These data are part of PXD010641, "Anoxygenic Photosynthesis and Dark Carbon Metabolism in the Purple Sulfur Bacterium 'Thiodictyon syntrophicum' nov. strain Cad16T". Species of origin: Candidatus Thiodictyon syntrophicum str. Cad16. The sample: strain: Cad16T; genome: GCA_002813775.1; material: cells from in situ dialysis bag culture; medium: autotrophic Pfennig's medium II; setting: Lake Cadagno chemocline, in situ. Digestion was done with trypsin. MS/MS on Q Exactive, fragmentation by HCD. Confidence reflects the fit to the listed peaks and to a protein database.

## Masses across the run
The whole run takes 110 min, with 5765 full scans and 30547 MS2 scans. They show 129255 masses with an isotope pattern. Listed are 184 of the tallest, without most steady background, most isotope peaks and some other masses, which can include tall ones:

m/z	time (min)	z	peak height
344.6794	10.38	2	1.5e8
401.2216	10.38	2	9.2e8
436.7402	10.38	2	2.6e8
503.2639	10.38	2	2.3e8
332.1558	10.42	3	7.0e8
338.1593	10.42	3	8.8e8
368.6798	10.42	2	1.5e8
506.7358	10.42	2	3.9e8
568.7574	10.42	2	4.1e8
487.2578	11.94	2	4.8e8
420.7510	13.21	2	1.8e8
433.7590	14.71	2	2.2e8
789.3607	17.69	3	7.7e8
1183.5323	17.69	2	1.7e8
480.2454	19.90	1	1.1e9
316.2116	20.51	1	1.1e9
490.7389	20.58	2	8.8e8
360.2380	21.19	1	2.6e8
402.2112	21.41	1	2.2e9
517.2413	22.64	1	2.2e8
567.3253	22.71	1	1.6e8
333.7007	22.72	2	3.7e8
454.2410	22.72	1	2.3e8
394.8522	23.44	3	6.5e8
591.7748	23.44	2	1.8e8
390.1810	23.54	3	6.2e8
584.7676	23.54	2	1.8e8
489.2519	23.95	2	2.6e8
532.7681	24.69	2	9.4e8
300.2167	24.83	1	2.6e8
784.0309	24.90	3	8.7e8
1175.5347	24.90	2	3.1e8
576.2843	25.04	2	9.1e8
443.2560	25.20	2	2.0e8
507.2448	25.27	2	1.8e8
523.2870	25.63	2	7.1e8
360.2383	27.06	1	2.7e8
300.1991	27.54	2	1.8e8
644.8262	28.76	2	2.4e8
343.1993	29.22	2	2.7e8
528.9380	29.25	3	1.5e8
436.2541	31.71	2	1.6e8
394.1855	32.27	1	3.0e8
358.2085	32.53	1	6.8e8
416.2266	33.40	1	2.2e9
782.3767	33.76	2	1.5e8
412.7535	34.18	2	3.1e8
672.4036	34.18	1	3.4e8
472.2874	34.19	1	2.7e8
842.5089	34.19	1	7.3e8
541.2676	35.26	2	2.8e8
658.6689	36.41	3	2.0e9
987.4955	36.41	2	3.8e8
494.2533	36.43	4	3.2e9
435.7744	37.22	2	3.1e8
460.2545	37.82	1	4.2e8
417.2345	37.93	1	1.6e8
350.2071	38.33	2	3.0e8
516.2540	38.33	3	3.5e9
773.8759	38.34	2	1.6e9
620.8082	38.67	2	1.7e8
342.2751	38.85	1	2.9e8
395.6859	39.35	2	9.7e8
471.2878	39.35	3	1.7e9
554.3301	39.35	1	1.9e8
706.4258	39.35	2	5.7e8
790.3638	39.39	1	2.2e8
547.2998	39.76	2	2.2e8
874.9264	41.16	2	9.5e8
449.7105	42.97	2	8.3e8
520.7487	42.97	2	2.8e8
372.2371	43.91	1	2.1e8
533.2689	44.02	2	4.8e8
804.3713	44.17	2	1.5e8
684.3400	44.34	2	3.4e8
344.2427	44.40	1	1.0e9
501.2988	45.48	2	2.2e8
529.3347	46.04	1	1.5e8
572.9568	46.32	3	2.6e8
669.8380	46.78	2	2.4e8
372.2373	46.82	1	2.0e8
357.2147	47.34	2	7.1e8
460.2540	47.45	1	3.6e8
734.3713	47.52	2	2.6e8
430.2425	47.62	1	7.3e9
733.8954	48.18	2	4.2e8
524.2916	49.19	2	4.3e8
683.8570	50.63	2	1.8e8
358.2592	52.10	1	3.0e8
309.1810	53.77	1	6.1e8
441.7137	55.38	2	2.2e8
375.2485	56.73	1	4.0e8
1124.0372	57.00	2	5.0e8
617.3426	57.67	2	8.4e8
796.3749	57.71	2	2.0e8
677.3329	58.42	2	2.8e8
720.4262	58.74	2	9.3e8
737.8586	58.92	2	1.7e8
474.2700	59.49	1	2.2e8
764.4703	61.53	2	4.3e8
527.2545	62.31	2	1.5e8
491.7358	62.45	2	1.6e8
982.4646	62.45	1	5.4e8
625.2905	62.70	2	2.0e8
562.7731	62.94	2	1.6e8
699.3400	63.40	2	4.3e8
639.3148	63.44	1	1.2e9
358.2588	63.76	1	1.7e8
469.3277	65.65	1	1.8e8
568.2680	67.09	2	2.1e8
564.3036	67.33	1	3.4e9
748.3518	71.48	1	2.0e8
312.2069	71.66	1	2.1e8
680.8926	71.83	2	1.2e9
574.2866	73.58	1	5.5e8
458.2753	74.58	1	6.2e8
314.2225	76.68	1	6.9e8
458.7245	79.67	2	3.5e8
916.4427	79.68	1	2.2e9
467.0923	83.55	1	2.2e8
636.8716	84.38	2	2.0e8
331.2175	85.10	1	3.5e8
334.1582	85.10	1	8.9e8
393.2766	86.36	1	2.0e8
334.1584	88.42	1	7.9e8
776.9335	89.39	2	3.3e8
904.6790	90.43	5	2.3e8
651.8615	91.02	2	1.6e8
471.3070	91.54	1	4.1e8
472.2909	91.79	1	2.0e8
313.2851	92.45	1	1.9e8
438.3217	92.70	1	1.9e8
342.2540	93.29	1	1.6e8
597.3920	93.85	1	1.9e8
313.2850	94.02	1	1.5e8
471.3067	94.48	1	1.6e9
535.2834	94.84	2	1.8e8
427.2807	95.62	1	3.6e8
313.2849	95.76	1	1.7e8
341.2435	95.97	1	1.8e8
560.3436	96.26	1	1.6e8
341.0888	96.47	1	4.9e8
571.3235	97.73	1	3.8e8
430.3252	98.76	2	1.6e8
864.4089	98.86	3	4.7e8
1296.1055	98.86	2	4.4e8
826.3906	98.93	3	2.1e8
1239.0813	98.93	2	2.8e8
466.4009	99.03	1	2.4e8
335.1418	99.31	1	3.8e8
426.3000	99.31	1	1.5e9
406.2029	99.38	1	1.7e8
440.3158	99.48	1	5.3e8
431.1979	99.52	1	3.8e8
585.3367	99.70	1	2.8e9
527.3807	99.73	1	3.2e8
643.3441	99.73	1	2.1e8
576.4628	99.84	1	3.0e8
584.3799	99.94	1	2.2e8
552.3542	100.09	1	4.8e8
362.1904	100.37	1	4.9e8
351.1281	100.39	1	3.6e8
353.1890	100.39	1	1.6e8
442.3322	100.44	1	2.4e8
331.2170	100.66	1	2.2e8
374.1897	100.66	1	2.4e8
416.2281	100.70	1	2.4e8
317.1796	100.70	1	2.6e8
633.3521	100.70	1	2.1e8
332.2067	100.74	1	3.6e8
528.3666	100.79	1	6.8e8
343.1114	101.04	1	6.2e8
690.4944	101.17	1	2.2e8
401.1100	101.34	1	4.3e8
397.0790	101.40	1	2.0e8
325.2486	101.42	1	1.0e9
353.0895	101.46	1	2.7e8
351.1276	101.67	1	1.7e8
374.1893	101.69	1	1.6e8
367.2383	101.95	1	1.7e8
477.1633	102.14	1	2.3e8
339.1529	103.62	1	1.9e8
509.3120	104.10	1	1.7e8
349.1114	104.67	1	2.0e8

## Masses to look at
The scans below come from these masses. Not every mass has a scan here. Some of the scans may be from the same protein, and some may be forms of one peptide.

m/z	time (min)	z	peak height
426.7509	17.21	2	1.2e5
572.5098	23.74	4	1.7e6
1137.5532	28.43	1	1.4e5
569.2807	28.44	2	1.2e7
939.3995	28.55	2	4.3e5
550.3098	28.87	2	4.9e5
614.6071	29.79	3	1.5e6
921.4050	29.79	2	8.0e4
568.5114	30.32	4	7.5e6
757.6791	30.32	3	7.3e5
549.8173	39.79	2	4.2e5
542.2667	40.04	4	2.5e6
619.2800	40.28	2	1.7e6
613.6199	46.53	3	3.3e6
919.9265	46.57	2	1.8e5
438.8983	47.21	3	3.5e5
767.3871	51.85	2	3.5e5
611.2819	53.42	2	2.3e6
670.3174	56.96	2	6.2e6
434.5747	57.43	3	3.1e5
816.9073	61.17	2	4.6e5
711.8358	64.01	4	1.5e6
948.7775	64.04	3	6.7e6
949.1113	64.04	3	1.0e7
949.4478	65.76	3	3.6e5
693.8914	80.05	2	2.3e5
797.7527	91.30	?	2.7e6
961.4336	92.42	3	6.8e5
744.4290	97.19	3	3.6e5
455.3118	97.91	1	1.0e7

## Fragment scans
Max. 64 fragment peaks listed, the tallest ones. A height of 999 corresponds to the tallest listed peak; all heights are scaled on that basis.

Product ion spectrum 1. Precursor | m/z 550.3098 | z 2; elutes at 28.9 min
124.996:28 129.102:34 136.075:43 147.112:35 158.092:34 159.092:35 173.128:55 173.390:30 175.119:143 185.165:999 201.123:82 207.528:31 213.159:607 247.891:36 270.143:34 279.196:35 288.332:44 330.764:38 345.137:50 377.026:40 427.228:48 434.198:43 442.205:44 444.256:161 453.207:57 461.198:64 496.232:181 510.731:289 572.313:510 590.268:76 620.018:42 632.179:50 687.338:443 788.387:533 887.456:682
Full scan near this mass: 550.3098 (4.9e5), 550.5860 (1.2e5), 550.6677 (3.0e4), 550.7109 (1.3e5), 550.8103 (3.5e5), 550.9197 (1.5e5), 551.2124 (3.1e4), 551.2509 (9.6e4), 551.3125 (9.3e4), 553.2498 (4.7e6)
Assignments:
mz,ion
175.12,y1
444.26,y4
572.31,y6
687.34,y7
788.39,y8
887.46,y9
213.16,b2
158.09,y1-NH3
427.23,y4-NH3
185.17,a2
173.13,int(VT-CO)
201.12,int(VT)
270.14,int(APT)
345.14,int(TDGA)
Candidate: VIVTDGAPTAR (confidence 99%)

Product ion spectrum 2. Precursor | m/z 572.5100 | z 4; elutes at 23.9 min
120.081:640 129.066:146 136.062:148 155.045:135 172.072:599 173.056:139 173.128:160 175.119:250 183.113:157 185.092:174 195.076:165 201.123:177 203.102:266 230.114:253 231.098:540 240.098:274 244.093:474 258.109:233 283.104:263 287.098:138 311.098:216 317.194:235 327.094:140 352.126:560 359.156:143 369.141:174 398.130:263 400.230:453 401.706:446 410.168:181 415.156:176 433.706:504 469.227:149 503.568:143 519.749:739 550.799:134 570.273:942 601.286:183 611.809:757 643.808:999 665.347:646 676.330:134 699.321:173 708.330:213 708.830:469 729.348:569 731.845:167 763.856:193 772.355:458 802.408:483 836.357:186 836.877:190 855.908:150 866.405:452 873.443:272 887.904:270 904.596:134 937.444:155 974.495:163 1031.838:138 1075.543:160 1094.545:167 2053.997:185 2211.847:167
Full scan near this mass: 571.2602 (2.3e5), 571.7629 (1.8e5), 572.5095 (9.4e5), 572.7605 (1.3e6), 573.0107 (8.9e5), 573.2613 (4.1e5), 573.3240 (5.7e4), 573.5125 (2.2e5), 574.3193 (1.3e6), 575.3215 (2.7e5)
Assignments:
mz,ion
175.12,y1
317.19,y3
601.29,y5
729.35,y7
866.41,y8
433.71,y8++
937.44,y9
469.23,y9++
519.75,y10++
570.27,y11++
643.81,y12++
708.33,y13++
772.36,y14++
836.88,y15++
172.07,b2
287.10,b3
415.16,b5
400.23,y4-CH4SO
665.35,y7-CH4SO
802.41,y8-CH4SO
401.71,y8-CH4SO++
873.44,y9-CH4SO
974.50,y10-CH4SO
1075.54,y11-CH4SO
611.81,y12-CH4SO++
676.33,y13-CH4SO++
699.32,y13-H2O++
155.05,b2-NH3
327.09,b4-NH3
398.13,b5-NH3
129.07,int(GA)
173.06,int(GD)
173.13,int(VT-CO)
183.11,int(VT-H2O)
185.09,int(TT-H2O)
201.12,int(VT)
203.10,int(TT)
230.11,int(EQ-CO)
231.10,int(TE)
240.10,int(EQ-H2O)
244.09,int(DGA)
258.11,int(EQ)
359.16,int(TEQ)
120.08,F immonium
Candidate: NGDGAVTEQEFTTAHGAHM(ox)AAR (confidence 99%)

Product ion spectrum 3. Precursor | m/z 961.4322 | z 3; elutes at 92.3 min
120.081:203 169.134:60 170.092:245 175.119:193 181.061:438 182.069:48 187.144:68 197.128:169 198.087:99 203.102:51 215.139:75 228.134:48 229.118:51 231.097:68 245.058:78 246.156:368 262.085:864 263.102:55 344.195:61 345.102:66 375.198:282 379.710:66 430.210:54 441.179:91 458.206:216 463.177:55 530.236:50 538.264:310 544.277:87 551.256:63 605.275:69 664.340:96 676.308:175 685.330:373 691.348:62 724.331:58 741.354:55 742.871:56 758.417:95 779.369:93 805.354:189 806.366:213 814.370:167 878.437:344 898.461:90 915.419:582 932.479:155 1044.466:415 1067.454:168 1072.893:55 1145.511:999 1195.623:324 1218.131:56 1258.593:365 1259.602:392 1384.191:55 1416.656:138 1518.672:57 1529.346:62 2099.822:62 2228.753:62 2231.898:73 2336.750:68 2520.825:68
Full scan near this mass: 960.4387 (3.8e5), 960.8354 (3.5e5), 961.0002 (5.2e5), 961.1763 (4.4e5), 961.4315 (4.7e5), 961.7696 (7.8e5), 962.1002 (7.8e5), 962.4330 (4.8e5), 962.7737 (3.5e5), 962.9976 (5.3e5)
Assignments:
mz,ion
175.12,y1
246.16,y2
375.20,y3
538.26,y4
685.33,y5
814.37,y6
915.42,y7
1044.47,y8
1145.51,y9
1258.59,y10
1416.66,y12
262.09,b2
458.21,b4
605.28,b5
676.31,b6
805.35,b7
1067.45,b9
198.09,b2-CH4SO
245.06,b2-NH3
441.18,b4-NH3
741.35,b7-CH4SO
430.21,a4
169.13,int(PV-CO)
187.14,int(TL-CO)
197.13,int(PV)
203.10,int(TE-CO)
215.14,int(TL)
228.13,int(LN)
229.12,int(DL)
231.10,int(TE)
263.10,int(FD)
344.20,int(PVF)
544.28,int(PVFAE)
691.35,int(PVFAEF)
120.08,F immonium
1259.60,y10 M+1
Candidate: NM(ox)PVFAEFDLNGDGTLTETEFYEAR (confidence 99%)

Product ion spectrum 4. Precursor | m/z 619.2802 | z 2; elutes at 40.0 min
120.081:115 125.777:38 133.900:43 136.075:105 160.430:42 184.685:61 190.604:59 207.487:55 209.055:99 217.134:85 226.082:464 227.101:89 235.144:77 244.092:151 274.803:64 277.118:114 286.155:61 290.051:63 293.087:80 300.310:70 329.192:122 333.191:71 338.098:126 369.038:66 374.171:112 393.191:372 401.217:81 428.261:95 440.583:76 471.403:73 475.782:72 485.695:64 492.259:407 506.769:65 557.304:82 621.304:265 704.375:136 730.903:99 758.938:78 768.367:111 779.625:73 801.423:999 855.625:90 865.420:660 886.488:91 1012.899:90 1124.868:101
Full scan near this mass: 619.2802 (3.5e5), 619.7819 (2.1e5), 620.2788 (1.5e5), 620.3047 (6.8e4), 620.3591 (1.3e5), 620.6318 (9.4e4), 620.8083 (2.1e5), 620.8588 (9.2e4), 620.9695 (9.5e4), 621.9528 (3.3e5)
Assignments:
mz,ion
393.19,y3
492.26,y4
621.30,y5
768.37,y6
865.42,y7
244.09,b2
329.19,y3-CH4SO
428.26,y4-CH4SO
557.30,y5-CH4SO
704.38,y6-CH4SO
801.42,y7-CH4SO
226.08,b2-H2O
374.17,int(EPF)
120.08,F immonium
Candidate: ENEPFEVAM(ox)R (confidence 99%)

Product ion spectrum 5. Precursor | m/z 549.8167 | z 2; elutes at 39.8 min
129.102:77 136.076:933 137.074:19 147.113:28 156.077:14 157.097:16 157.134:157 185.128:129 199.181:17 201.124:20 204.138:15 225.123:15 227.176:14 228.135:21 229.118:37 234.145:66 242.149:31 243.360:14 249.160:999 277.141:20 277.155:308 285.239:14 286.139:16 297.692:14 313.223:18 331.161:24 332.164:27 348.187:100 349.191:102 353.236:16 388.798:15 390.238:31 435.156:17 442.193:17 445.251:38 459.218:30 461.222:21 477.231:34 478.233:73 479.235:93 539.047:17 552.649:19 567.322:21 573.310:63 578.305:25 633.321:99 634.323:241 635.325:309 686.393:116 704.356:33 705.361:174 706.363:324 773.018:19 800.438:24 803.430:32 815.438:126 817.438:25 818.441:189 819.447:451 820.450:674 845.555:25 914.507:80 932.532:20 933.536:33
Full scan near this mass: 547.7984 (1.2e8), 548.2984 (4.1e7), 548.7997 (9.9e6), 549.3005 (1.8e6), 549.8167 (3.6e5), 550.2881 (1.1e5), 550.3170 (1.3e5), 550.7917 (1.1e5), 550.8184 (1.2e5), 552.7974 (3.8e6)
Assignments:
mz,ion
445.25,y4
573.31,y5
686.39,y6
815.44,y7
914.51,y8
185.13,b2
157.13,a2
Candidate: ALVELQQAAR (confidence 75%) / none of these (confidence 25%)

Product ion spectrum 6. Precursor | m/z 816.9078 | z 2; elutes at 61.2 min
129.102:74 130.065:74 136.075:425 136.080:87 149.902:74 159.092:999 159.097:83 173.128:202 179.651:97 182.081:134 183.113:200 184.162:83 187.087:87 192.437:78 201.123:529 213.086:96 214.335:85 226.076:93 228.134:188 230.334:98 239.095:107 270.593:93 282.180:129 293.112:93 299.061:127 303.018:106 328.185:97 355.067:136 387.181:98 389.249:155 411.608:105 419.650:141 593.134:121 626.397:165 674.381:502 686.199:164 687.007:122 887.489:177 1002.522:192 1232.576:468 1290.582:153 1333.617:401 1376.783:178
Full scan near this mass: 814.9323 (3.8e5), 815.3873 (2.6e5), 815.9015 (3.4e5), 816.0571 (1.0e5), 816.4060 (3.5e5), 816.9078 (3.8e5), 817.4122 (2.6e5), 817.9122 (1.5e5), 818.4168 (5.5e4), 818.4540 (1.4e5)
Assignments:
mz,ion
389.25,y3
674.38,y6
887.49,y9
1002.52,y10
1232.58,y12
1333.62,y13
201.12,b2
183.11,b2-H2O
282.18,b3-H2O
173.13,a2
Candidate: VTVTDDDGGVGLDTLR (confidence 90%)

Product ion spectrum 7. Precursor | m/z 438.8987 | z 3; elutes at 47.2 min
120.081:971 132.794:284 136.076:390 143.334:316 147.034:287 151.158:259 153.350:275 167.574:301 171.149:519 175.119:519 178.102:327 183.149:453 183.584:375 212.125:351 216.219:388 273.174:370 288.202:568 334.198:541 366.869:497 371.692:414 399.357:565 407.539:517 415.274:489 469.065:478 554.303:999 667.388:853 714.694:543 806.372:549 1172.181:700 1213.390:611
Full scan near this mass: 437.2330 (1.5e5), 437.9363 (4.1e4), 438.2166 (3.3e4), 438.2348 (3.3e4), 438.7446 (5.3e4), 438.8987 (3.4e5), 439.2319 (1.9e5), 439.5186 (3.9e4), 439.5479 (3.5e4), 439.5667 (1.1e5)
Assignments:
mz,ion
175.12,y1
288.20,y2
554.30,y4
667.39,y5
334.20,y5++
120.08,F immonium
Candidate: NGTEFVLHELR (confidence 80%) / none of these (confidence 20%)

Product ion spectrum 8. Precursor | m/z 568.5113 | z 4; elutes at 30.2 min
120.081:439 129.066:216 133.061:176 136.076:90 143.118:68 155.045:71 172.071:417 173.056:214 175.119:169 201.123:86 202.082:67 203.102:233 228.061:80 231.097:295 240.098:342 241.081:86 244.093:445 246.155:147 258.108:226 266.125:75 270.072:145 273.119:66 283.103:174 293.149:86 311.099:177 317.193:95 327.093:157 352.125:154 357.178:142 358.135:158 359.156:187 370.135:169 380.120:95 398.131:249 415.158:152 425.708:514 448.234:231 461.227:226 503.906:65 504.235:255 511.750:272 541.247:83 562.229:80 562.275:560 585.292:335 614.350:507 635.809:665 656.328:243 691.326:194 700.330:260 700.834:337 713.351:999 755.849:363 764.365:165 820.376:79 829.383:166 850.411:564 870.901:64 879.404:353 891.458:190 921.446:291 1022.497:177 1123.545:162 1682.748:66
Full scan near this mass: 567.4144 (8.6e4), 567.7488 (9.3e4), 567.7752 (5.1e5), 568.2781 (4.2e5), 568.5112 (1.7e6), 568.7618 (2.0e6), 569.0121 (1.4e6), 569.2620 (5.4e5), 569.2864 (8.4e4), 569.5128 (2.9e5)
Relative to scan 2, the neutral mass is about 15.99 Da lighter. Shared peaks include scan 2's b2, b5, y1 and y3. Shifted by that mass, divided by the ion's charge: that scan's y5 to 585.29, y7 to 713.35, y8 to 850.41, y8++ to 425.71, y9 to 921.45.
Assignments:
mz,ion
175.12,y1
246.16,y2
317.19,y3
448.23,y4
585.29,y5
293.15,y5++
656.33,y6
713.35,y7
357.18,y7++
850.41,y8
425.71,y8++
921.45,y9
461.23,y9++
1022.50,y10
511.75,y10++
1123.55,y11
562.28,y11++
635.81,y12++
700.33,y13++
764.37,y14++
879.40,y16++
172.07,b2
415.16,b5
691.33,y13-H2O++
755.85,y14-NH3++
155.05,b2-NH3
270.07,b3-NH3
327.09,b4-NH3
398.13,b5-NH3
129.07,int(GA)
173.06,int(GD)
201.12,int(VT)
203.10,int(TT)
231.10,int(TE)
240.10,int(EQ-H2O)
244.09,int(DGA)
258.11,int(EQ)
266.13,int(AHG)
359.16,int(TEQ)
120.08,F immonium
700.83,y13++ M+1
Candidate: NGDGAVTEQEFTTAHGAHMAAR (confidence 99%)

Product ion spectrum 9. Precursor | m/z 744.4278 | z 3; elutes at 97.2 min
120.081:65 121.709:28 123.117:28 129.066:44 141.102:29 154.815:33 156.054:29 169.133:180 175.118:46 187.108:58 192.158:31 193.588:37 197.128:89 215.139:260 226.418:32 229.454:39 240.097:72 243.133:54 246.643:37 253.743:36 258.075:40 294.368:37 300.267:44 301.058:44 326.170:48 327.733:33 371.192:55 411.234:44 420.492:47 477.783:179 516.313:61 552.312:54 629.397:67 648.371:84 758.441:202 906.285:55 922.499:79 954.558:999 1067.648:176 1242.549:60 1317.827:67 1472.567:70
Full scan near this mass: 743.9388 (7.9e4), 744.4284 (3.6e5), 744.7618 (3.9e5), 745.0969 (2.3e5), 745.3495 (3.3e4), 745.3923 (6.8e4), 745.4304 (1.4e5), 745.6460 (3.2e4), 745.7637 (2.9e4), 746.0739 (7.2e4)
Assignments:
mz,ion
175.12,y1
516.31,y4
629.40,y5
758.44,y6
954.56,y8
477.78,y8++
1067.65,y9
243.13,b2
215.14,a2
169.13,int(PV-CO)
197.13,int(PV)
326.17,int(PVE)
371.19,int(LEQ)
552.31,int(PVGNAL)
Candidate: EIPVGNALLEQLPVELELVR (confidence 90%)

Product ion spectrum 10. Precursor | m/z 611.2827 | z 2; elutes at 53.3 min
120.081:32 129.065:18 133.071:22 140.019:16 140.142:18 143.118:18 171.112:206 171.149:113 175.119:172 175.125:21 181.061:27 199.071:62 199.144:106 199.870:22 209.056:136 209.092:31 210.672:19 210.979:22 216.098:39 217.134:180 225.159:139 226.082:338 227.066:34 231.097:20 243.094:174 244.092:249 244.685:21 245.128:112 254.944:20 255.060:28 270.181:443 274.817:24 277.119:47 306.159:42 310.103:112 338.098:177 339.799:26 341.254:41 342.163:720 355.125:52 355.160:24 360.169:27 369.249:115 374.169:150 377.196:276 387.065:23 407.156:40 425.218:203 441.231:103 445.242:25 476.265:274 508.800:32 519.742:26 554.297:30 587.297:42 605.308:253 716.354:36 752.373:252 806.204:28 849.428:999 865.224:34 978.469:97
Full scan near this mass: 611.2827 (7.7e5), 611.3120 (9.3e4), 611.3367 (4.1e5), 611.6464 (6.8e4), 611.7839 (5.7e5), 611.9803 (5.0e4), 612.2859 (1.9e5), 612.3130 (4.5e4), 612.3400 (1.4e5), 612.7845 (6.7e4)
Against scan 4, this peptide measures about 16.00 Da lighter. Recurring here: scan 4's b2. Shifted by that mass: that scan's y3 to 377.20, y4 to 476.27, y5 to 605.31, y6 to 752.37, y7 to 849.43.
Assignments:
mz,ion
175.12,y1
306.16,y2
377.20,y3
476.27,y4
605.31,y5
752.37,y6
849.43,y7
425.22,y7++
978.47,y8
244.09,b2
360.17,y3-NH3
587.30,y5-H2O
226.08,b2-H2O
227.07,b2-NH3
355.13,b3-H2O
216.10,a2
143.12,int(VA-CO)
171.11,int(VA)
217.13,int(PF-CO)
245.13,int(PF)
277.12,int(FE)
374.17,int(EPF)
120.08,F immonium
Candidate: ENEPFEVAMR (confidence 99%)

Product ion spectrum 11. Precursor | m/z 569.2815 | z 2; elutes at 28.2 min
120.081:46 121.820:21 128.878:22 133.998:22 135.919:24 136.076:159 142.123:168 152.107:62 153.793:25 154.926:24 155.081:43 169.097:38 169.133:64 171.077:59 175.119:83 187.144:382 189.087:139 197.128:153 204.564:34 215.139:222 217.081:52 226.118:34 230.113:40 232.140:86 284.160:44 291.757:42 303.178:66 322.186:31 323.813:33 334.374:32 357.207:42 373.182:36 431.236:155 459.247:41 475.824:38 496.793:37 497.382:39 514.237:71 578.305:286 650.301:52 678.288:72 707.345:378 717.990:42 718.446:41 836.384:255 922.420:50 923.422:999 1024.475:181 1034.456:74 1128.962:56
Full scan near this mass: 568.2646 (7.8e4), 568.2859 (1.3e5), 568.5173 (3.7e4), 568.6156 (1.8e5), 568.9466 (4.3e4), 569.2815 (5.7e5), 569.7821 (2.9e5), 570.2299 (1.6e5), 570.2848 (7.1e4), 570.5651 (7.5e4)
Assignments:
mz,ion
175.12,y1
232.14,y2
303.18,y3
431.24,y4
578.31,y5
707.35,y6
836.38,y7
923.42,y8
1024.48,y9
215.14,b2
197.13,b2-H2O
284.16,b3-H2O
187.14,a2
171.08,int(TS-H2O)
189.09,int(TS)
217.08,int(SE)
120.08,F immonium
Candidate: LTSEEFQAGR (confidence 99%)

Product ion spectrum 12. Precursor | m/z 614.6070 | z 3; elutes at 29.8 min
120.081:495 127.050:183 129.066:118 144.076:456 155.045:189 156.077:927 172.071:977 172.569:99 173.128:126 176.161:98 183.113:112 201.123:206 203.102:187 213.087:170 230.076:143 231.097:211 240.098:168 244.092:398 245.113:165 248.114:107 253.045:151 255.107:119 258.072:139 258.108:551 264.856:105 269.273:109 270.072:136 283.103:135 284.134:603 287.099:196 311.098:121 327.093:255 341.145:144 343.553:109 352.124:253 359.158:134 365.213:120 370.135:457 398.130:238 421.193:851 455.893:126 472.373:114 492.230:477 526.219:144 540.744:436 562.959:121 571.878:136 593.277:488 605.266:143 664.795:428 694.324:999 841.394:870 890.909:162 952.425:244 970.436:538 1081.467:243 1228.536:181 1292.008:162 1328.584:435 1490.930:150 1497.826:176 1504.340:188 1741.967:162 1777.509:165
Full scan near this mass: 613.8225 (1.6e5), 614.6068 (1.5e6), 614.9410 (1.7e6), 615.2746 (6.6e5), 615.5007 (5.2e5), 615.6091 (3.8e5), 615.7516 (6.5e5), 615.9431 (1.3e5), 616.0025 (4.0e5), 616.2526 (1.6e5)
Relative to scan 8, the neutral mass is about 429.22 Da lighter. Shared peaks include scan 8's b2. Moved by the same mass: that scan's y5 to 156.08 (y1 here), y7 to 284.13 (y3 here), y8 to 421.19 (y4 here), y9 to 492.23 (y5 here), y10 to 593.28 (y6 here).
Assignments:
mz,ion
156.08,y1
284.13,y3
421.19,y4
492.23,y5
593.28,y6
694.32,y7
841.39,y8
970.44,y9
1328.58,y12
664.80,y12++
172.07,b2
287.10,b3
952.43,y9-H2O
1081.47,y10-NH3
540.74,y10-H2O++
605.27,y11-H2O++
155.05,b2-NH3
270.07,b3-NH3
327.09,b4-NH3
398.13,b5-NH3
144.08,a2
129.07,int(GA)
173.13,int(VT-CO)
183.11,int(VT-H2O)
201.12,int(VT)
203.10,int(TT)
213.09,int(TE-H2O)
230.08,int(GDG)
231.10,int(TE)
240.10,int(EQ-H2O)
244.09,int(DGA)
258.11,int(EQ)
341.15,int(TEQ-H2O)
359.16,int(TEQ)
120.08,F immonium
Candidate: NGDGAVTEQEFTTAHGAH (confidence 99%)

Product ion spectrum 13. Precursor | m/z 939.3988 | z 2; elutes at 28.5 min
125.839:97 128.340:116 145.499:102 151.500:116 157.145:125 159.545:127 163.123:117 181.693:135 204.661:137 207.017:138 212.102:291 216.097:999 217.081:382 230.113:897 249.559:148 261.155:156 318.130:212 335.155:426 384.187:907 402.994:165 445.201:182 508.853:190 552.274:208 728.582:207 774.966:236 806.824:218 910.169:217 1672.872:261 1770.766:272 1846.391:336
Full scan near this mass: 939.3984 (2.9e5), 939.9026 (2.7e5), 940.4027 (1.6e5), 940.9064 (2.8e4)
Assignments: -
Candidate: no peptide assigned

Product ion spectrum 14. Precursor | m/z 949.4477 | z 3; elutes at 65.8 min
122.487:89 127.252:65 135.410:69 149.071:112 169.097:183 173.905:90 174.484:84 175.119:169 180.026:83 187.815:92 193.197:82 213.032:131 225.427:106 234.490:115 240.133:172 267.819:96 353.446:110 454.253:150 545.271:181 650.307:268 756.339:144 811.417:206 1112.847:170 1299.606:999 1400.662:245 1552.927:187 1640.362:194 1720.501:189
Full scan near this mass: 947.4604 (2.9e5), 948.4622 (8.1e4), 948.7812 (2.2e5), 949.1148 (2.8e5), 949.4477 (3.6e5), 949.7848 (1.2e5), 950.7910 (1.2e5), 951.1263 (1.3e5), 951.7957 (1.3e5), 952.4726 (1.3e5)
Assignments:
mz,ion
175.12,y1
454.25,y4
811.42,y8
1299.61,y12
650.31,y12++
1400.66,y13
169.10,b2
240.13,b3
545.27,b6
Candidate: APAFSAIDTDGNGQVTPDEFAASQAAHR selected as M+2 (confidence 85%) / none of these (confidence 15%)

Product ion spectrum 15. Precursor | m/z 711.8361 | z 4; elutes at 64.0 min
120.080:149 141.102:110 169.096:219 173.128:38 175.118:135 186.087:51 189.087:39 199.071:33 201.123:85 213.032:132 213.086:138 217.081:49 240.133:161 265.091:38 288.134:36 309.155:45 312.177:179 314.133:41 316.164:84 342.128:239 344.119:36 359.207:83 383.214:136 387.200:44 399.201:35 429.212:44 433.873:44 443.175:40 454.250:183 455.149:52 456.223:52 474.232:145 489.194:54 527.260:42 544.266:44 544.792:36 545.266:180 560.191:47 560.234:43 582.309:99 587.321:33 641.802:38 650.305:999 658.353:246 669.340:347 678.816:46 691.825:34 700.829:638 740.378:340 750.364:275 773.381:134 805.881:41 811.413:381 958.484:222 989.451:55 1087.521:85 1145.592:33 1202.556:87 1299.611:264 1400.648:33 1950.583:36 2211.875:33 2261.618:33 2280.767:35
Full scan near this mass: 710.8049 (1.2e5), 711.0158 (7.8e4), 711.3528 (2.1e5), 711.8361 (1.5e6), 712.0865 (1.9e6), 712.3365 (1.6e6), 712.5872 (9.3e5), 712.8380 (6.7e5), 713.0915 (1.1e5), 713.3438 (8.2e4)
Assignments:
mz,ion
175.12,y1
312.18,y2
383.21,y3
454.25,y4
582.31,y5
669.34,y6
740.38,y7
811.41,y8
958.48,y9
1087.52,y10
544.27,y10++
1202.56,y11
1299.61,y12
650.31,y12++
433.87,y12+++
1400.65,y13
700.83,y13++
750.36,y14++
169.10,b2
240.13,b3
387.20,b4
474.23,b5
545.27,b6
658.35,b7
773.38,b8
989.45,b10
691.83,y13-H2O++
805.88,y15-NH3++
456.22,b5-H2O
527.26,b6-H2O
141.10,a2
359.21,a4
173.13,int(VT-CO)
186.09,int(GQ)
189.09,int(DT-CO)
199.07,int(DT-H2O)
201.12,int(VT)
213.09,int(PD)
217.08,int(DT)
314.13,int(TPD)
316.16,int(PAF)
342.13,int(PDE)
344.12,int(DGNG)
443.18,int(TPDE)
489.19,int(PDEF)
560.23,int(PDEFA)
587.32,int(PAFSAI)
120.08,F immonium
Candidate: APAFSAIDTDGNGQVTPDEFAASQAAHR (confidence 99%)

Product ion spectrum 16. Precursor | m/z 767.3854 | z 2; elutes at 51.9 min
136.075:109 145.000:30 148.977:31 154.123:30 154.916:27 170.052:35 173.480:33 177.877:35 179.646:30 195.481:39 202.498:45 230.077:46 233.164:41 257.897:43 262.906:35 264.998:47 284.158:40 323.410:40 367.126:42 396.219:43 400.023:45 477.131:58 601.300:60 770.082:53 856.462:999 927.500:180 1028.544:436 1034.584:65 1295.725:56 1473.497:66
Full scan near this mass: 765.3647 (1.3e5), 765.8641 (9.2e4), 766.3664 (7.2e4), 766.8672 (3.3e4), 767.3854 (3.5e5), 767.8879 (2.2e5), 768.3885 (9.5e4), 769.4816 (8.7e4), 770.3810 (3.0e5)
Assignments:
mz,ion
856.46,y9
927.50,y10
1028.54,y11
230.08,b3
136.08,Y immonium
Candidate: GGDYLTAPGQLGSAAR (confidence 90%)

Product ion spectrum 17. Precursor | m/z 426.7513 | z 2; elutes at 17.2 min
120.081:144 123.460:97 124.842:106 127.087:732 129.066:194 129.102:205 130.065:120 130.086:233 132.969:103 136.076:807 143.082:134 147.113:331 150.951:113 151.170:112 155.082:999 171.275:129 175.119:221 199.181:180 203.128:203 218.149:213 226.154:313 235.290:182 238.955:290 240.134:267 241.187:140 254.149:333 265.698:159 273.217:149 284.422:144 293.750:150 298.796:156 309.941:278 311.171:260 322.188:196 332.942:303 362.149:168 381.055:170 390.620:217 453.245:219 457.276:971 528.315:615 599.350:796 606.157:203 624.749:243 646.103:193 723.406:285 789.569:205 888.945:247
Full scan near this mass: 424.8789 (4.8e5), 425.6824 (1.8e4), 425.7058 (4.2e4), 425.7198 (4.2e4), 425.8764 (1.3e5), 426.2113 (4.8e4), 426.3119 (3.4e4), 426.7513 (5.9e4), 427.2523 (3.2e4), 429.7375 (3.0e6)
Assignments: -
Candidate: no confident match

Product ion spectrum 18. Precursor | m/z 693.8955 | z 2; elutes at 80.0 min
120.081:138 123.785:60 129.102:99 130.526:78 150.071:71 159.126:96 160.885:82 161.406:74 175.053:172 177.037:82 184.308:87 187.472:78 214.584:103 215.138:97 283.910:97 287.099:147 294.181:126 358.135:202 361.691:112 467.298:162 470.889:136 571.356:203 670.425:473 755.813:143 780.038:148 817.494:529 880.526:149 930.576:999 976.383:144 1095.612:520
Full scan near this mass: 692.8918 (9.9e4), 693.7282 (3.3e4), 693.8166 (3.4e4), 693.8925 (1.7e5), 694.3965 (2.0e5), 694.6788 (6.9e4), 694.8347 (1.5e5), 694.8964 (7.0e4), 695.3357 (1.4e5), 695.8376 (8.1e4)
Assignments:
mz,ion
571.36,y5
670.43,y6
817.49,y7
930.58,y8
287.10,b3
358.14,b4
467.30,y4-NH3
120.08,F immonium
Candidate: NGDAVLFVSPLVR (confidence 90%)

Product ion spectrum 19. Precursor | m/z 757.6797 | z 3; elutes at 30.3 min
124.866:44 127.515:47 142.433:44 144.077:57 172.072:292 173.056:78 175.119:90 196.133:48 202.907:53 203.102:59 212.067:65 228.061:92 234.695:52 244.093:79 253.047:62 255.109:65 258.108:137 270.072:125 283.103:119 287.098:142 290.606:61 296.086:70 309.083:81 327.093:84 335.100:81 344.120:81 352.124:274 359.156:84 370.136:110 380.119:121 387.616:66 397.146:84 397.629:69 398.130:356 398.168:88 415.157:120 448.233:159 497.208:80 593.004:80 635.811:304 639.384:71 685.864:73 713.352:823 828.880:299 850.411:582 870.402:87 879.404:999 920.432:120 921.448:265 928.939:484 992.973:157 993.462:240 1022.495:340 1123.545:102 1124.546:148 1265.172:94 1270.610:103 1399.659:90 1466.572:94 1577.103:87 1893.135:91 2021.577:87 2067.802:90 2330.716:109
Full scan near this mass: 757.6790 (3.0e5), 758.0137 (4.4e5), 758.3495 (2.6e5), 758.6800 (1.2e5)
Same neutral mass as scan 8, at another charge and at about the same time. Shared peaks include that scan's y4, y7, y8, y9, y10, y11, y12++ and y16++.
Assignments:
mz,ion
175.12,y1
448.23,y4
713.35,y7
850.41,y8
921.45,y9
1022.50,y10
1123.55,y11
1270.61,y12
635.81,y12++
1399.66,y13
828.88,y15++
879.40,y16++
928.94,y17++
992.97,y19++
172.07,b2
287.10,b3
344.12,b4
415.16,b5
870.40,y16-H2O++
920.43,y17-NH3++
270.07,b3-NH3
327.09,b4-NH3
397.15,b5-H2O
398.13,b5-NH3
144.08,a2
173.06,int(GD)
203.10,int(TT)
244.09,int(DGA)
258.11,int(EQ)
359.16,int(TEQ)
Candidate: NGDGAVTEQEFTTAHGAHMAAR (confidence 99%)

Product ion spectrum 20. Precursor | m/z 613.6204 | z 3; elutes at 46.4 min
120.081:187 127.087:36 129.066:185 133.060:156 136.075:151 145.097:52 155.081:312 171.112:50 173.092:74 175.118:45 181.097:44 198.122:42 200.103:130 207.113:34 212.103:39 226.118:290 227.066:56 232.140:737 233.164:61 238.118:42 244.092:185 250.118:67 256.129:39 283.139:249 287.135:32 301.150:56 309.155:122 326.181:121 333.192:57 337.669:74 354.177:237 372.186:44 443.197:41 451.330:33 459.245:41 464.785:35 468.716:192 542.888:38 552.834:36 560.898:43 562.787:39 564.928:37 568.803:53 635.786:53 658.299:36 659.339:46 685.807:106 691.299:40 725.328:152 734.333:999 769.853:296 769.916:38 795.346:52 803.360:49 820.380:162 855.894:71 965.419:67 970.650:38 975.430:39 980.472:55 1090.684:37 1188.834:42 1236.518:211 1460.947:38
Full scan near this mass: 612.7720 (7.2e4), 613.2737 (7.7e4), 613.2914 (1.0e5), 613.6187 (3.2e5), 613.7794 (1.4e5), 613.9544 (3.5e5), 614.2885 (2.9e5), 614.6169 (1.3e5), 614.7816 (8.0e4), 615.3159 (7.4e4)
Assignments:
mz,ion
175.12,y1
232.14,y2
337.67,y6++
468.72,y8++
685.81,y12++
734.33,y13++
769.85,y14++
820.38,y15++
855.89,y16++
129.07,b2
200.10,b3
301.15,b4
372.19,b5
725.33,y13-H2O++
283.14,b4-H2O
354.18,b5-H2O
795.35,b16-H2O++
145.10,int(AT-CO)
155.08,int(AT-H2O)
173.09,int(AT)
443.20,int(DRNG)
120.08,F immonium
Candidate: GAATAPTFADFDRNGDGR (confidence 99%)

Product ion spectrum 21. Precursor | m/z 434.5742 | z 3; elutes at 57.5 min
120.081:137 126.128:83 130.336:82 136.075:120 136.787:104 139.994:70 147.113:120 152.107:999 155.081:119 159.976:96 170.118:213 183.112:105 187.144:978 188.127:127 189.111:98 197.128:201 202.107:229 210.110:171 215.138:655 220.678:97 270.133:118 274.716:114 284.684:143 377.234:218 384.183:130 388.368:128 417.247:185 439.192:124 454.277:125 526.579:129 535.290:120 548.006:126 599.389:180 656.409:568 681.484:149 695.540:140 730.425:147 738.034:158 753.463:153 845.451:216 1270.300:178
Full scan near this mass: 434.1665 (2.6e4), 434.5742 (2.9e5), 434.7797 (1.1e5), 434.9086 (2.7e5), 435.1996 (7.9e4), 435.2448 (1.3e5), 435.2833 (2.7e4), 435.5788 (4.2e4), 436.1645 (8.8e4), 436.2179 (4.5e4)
Assignments:
mz,ion
147.11,y1
454.28,y4
730.43,y6
845.45,y7
215.14,b2
535.29,y9-H2O++
197.13,b2-H2O
187.14,a2
136.08,Y immonium
Candidate: TLELDLYHAVK (confidence 80%) / none of these (confidence 20%)

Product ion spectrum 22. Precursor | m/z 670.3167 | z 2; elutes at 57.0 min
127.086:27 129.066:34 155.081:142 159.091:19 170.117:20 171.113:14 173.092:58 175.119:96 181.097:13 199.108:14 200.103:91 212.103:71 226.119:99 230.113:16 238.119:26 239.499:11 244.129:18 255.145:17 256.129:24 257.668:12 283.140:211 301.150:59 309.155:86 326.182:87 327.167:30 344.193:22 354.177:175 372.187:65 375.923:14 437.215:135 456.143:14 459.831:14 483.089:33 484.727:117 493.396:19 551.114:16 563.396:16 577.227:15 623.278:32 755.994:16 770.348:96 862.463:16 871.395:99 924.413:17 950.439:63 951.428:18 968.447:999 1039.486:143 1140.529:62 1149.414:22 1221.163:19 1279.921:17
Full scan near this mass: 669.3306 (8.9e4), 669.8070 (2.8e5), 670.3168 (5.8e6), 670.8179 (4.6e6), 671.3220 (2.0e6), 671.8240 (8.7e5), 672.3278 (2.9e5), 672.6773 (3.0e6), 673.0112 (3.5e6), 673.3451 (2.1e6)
Compared with scan 20, this peptide measures about 499.22 Da lighter. The peaks in common include that scan's b2, b3, b4, b5 and y1. Moved by the same mass, divided by the ion's charge: that scan's y13++ to 484.73 (y8++ here).
Assignments:
mz,ion
175.12,y1
437.22,y3
623.28,y5
770.35,y6
871.40,y7
968.45,y8
484.73,y8++
1039.49,y9
1140.53,y10
129.07,b2
200.10,b3
301.15,b4
372.19,b5
950.44,y8-H2O
951.43,y8-NH3
283.14,b4-H2O
354.18,b5-H2O
344.19,a5
155.08,int(AT-H2O)
171.11,int(PT-CO)
173.09,int(AT)
181.10,int(PT-H2O)
199.11,int(PT)
226.12,int(AAT-H2O)
244.13,int(AAT)
Candidate: GAATAPTFADFDR (confidence 99%)

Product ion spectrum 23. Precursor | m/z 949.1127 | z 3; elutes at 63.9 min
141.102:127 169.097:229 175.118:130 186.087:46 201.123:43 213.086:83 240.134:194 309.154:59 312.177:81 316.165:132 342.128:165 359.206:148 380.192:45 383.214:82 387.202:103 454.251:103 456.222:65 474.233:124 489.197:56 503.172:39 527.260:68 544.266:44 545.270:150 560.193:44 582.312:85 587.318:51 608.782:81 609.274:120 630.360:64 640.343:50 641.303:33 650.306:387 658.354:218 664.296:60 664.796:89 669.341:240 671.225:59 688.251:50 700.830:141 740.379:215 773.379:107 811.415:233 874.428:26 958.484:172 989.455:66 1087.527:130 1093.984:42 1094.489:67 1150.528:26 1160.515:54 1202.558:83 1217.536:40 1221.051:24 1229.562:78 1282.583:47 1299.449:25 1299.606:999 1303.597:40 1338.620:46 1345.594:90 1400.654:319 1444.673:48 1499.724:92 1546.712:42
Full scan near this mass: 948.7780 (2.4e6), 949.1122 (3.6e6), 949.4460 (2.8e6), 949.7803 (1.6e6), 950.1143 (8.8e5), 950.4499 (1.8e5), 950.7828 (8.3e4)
Assignments:
mz,ion
175.12,y1
312.18,y2
383.21,y3
454.25,y4
582.31,y5
669.34,y6
740.38,y7
811.42,y8
958.48,y9
1087.53,y10
544.27,y10++
1202.56,y11
1299.61,y12
650.31,y12++
1400.65,y13
700.83,y13++
1499.72,y14
1093.98,y21++
1150.53,y22++
1229.56,y24++
1338.62,y26++
169.10,b2
240.13,b3
387.20,b4
474.23,b5
545.27,b6
658.35,b7
773.38,b8
874.43,b9
989.46,b10
1160.52,b12
1217.54,b13
1345.59,b14
1444.67,b15
1282.58,y12-NH3
641.30,y12-H2O++
1221.05,y24-NH3++
456.22,b5-H2O
527.26,b6-H2O
640.34,b7-H2O
141.10,a2
359.21,a4
630.36,a7
186.09,int(GQ)
201.12,int(VT)
213.09,int(PD)
316.17,int(PAF)
342.13,int(PDE)
489.20,int(PDEF)
587.32,int(PAFSAI)
1094.49,y21++ M+1
Candidate: APAFSAIDTDGNGQVTPDEFAASQAAHR selected as M+1 (confidence 95%)

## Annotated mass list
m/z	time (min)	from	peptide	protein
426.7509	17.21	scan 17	unknown	-
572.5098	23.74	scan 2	NGDGAVTEQEFTTAHGAHM(ox)AAR	EF-hand domain-containing protein (A0A2K8UCJ2)
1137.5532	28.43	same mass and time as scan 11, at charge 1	LTSEEFQAGR	EF-hand domain-containing protein (A0A2K8UCJ2)
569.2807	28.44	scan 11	LTSEEFQAGR	EF-hand domain-containing protein (A0A2K8UCJ2)
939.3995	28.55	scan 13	unknown	-
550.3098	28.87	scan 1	VIVTDGAPTAR	PKD domain-containing protein (A0A2K8U981)
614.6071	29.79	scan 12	NGDGAVTEQEFTTAHGAH	EF-hand domain-containing protein (A0A2K8UCJ2)
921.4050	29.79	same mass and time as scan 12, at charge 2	NGDGAVTEQEFTTAHGAH	EF-hand domain-containing protein (A0A2K8UCJ2)
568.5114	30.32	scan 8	NGDGAVTEQEFTTAHGAHMAAR	EF-hand domain-containing protein (A0A2K8UCJ2)
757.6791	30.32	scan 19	NGDGAVTEQEFTTAHGAHMAAR	EF-hand domain-containing protein (A0A2K8UCJ2)
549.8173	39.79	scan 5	ALVELQQAAR (uncertain)	Sulfatase-modifying factor enzyme-like domain-containing protein (A0A2K8UJI1), if the peptide is right
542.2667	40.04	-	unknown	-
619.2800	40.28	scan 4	ENEPFEVAM(ox)R	rpsU
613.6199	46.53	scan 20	GAATAPTFADFDRNGDGR	EF-hand domain-containing protein (A0A2K8UCJ2)
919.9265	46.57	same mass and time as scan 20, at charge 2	GAATAPTFADFDRNGDGR	EF-hand domain-containing protein (A0A2K8UCJ2)
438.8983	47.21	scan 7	NGTEFVLHELR (uncertain)	PKD domain-containing protein (A0A2K8U981), if the peptide is right
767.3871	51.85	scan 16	GGDYLTAPGQLGSAAR	Sulfatase-modifying factor enzyme-like domain-containing protein (A0A2K8UJI1)
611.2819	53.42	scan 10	ENEPFEVAMR	rpsU
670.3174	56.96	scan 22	GAATAPTFADFDR	EF-hand domain-containing protein (A0A2K8UCJ2)
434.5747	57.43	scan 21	TLELDLYHAVK (uncertain)	PKD domain-containing protein (A0A2K8U981), if the peptide is right
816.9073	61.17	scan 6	VTVTDDDGGVGLDTLR	PKD domain-containing protein (A0A2K8U981)
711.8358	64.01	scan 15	APAFSAIDTDGNGQVTPDEFAASQAAHR	EF-hand domain-containing protein (A0A2K8UCJ2)
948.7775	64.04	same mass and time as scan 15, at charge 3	APAFSAIDTDGNGQVTPDEFAASQAAHR	EF-hand domain-containing protein (A0A2K8UCJ2)
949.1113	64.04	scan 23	APAFSAIDTDGNGQVTPDEFAASQAAHR selected as M+1	EF-hand domain-containing protein (A0A2K8UCJ2)
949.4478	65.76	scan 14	APAFSAIDTDGNGQVTPDEFAASQAAHR selected as M+2	EF-hand domain-containing protein (A0A2K8UCJ2)
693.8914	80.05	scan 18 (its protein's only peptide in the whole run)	NGDAVLFVSPLVR	vapC (rests on one peptide)
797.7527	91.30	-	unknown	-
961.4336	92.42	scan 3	NM(ox)PVFAEFDLNGDGTLTETEFYEAR	EF-hand domain-containing protein (A0A2K8UCJ2)
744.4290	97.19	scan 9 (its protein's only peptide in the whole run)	EIPVGNALLEQLPVELELVR	HicB family protein (A0A2K8U8V9) (rests on one peptide)
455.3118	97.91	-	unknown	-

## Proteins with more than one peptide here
- Scans 1 and 6: 2 peptides of PKD domain-containing protein (THSYN_14975, A0A2K8U981, Candidatus Thiodictyon). These scans cover residues 3399-3425 of its 3891 residues. Scans 7 and 21 may belong here too.
- Scans 2, 3, 8, 11, 12, 14, 15, 19, 20, 22 and 23: 7 peptides of EF-hand domain-containing protein (THSYN_18775, A0A2K8UCJ2, Candidatus Thiodictyon). These scans cover residues 44-65, 74-101, 135-159 and 179-206 of its 213 residues.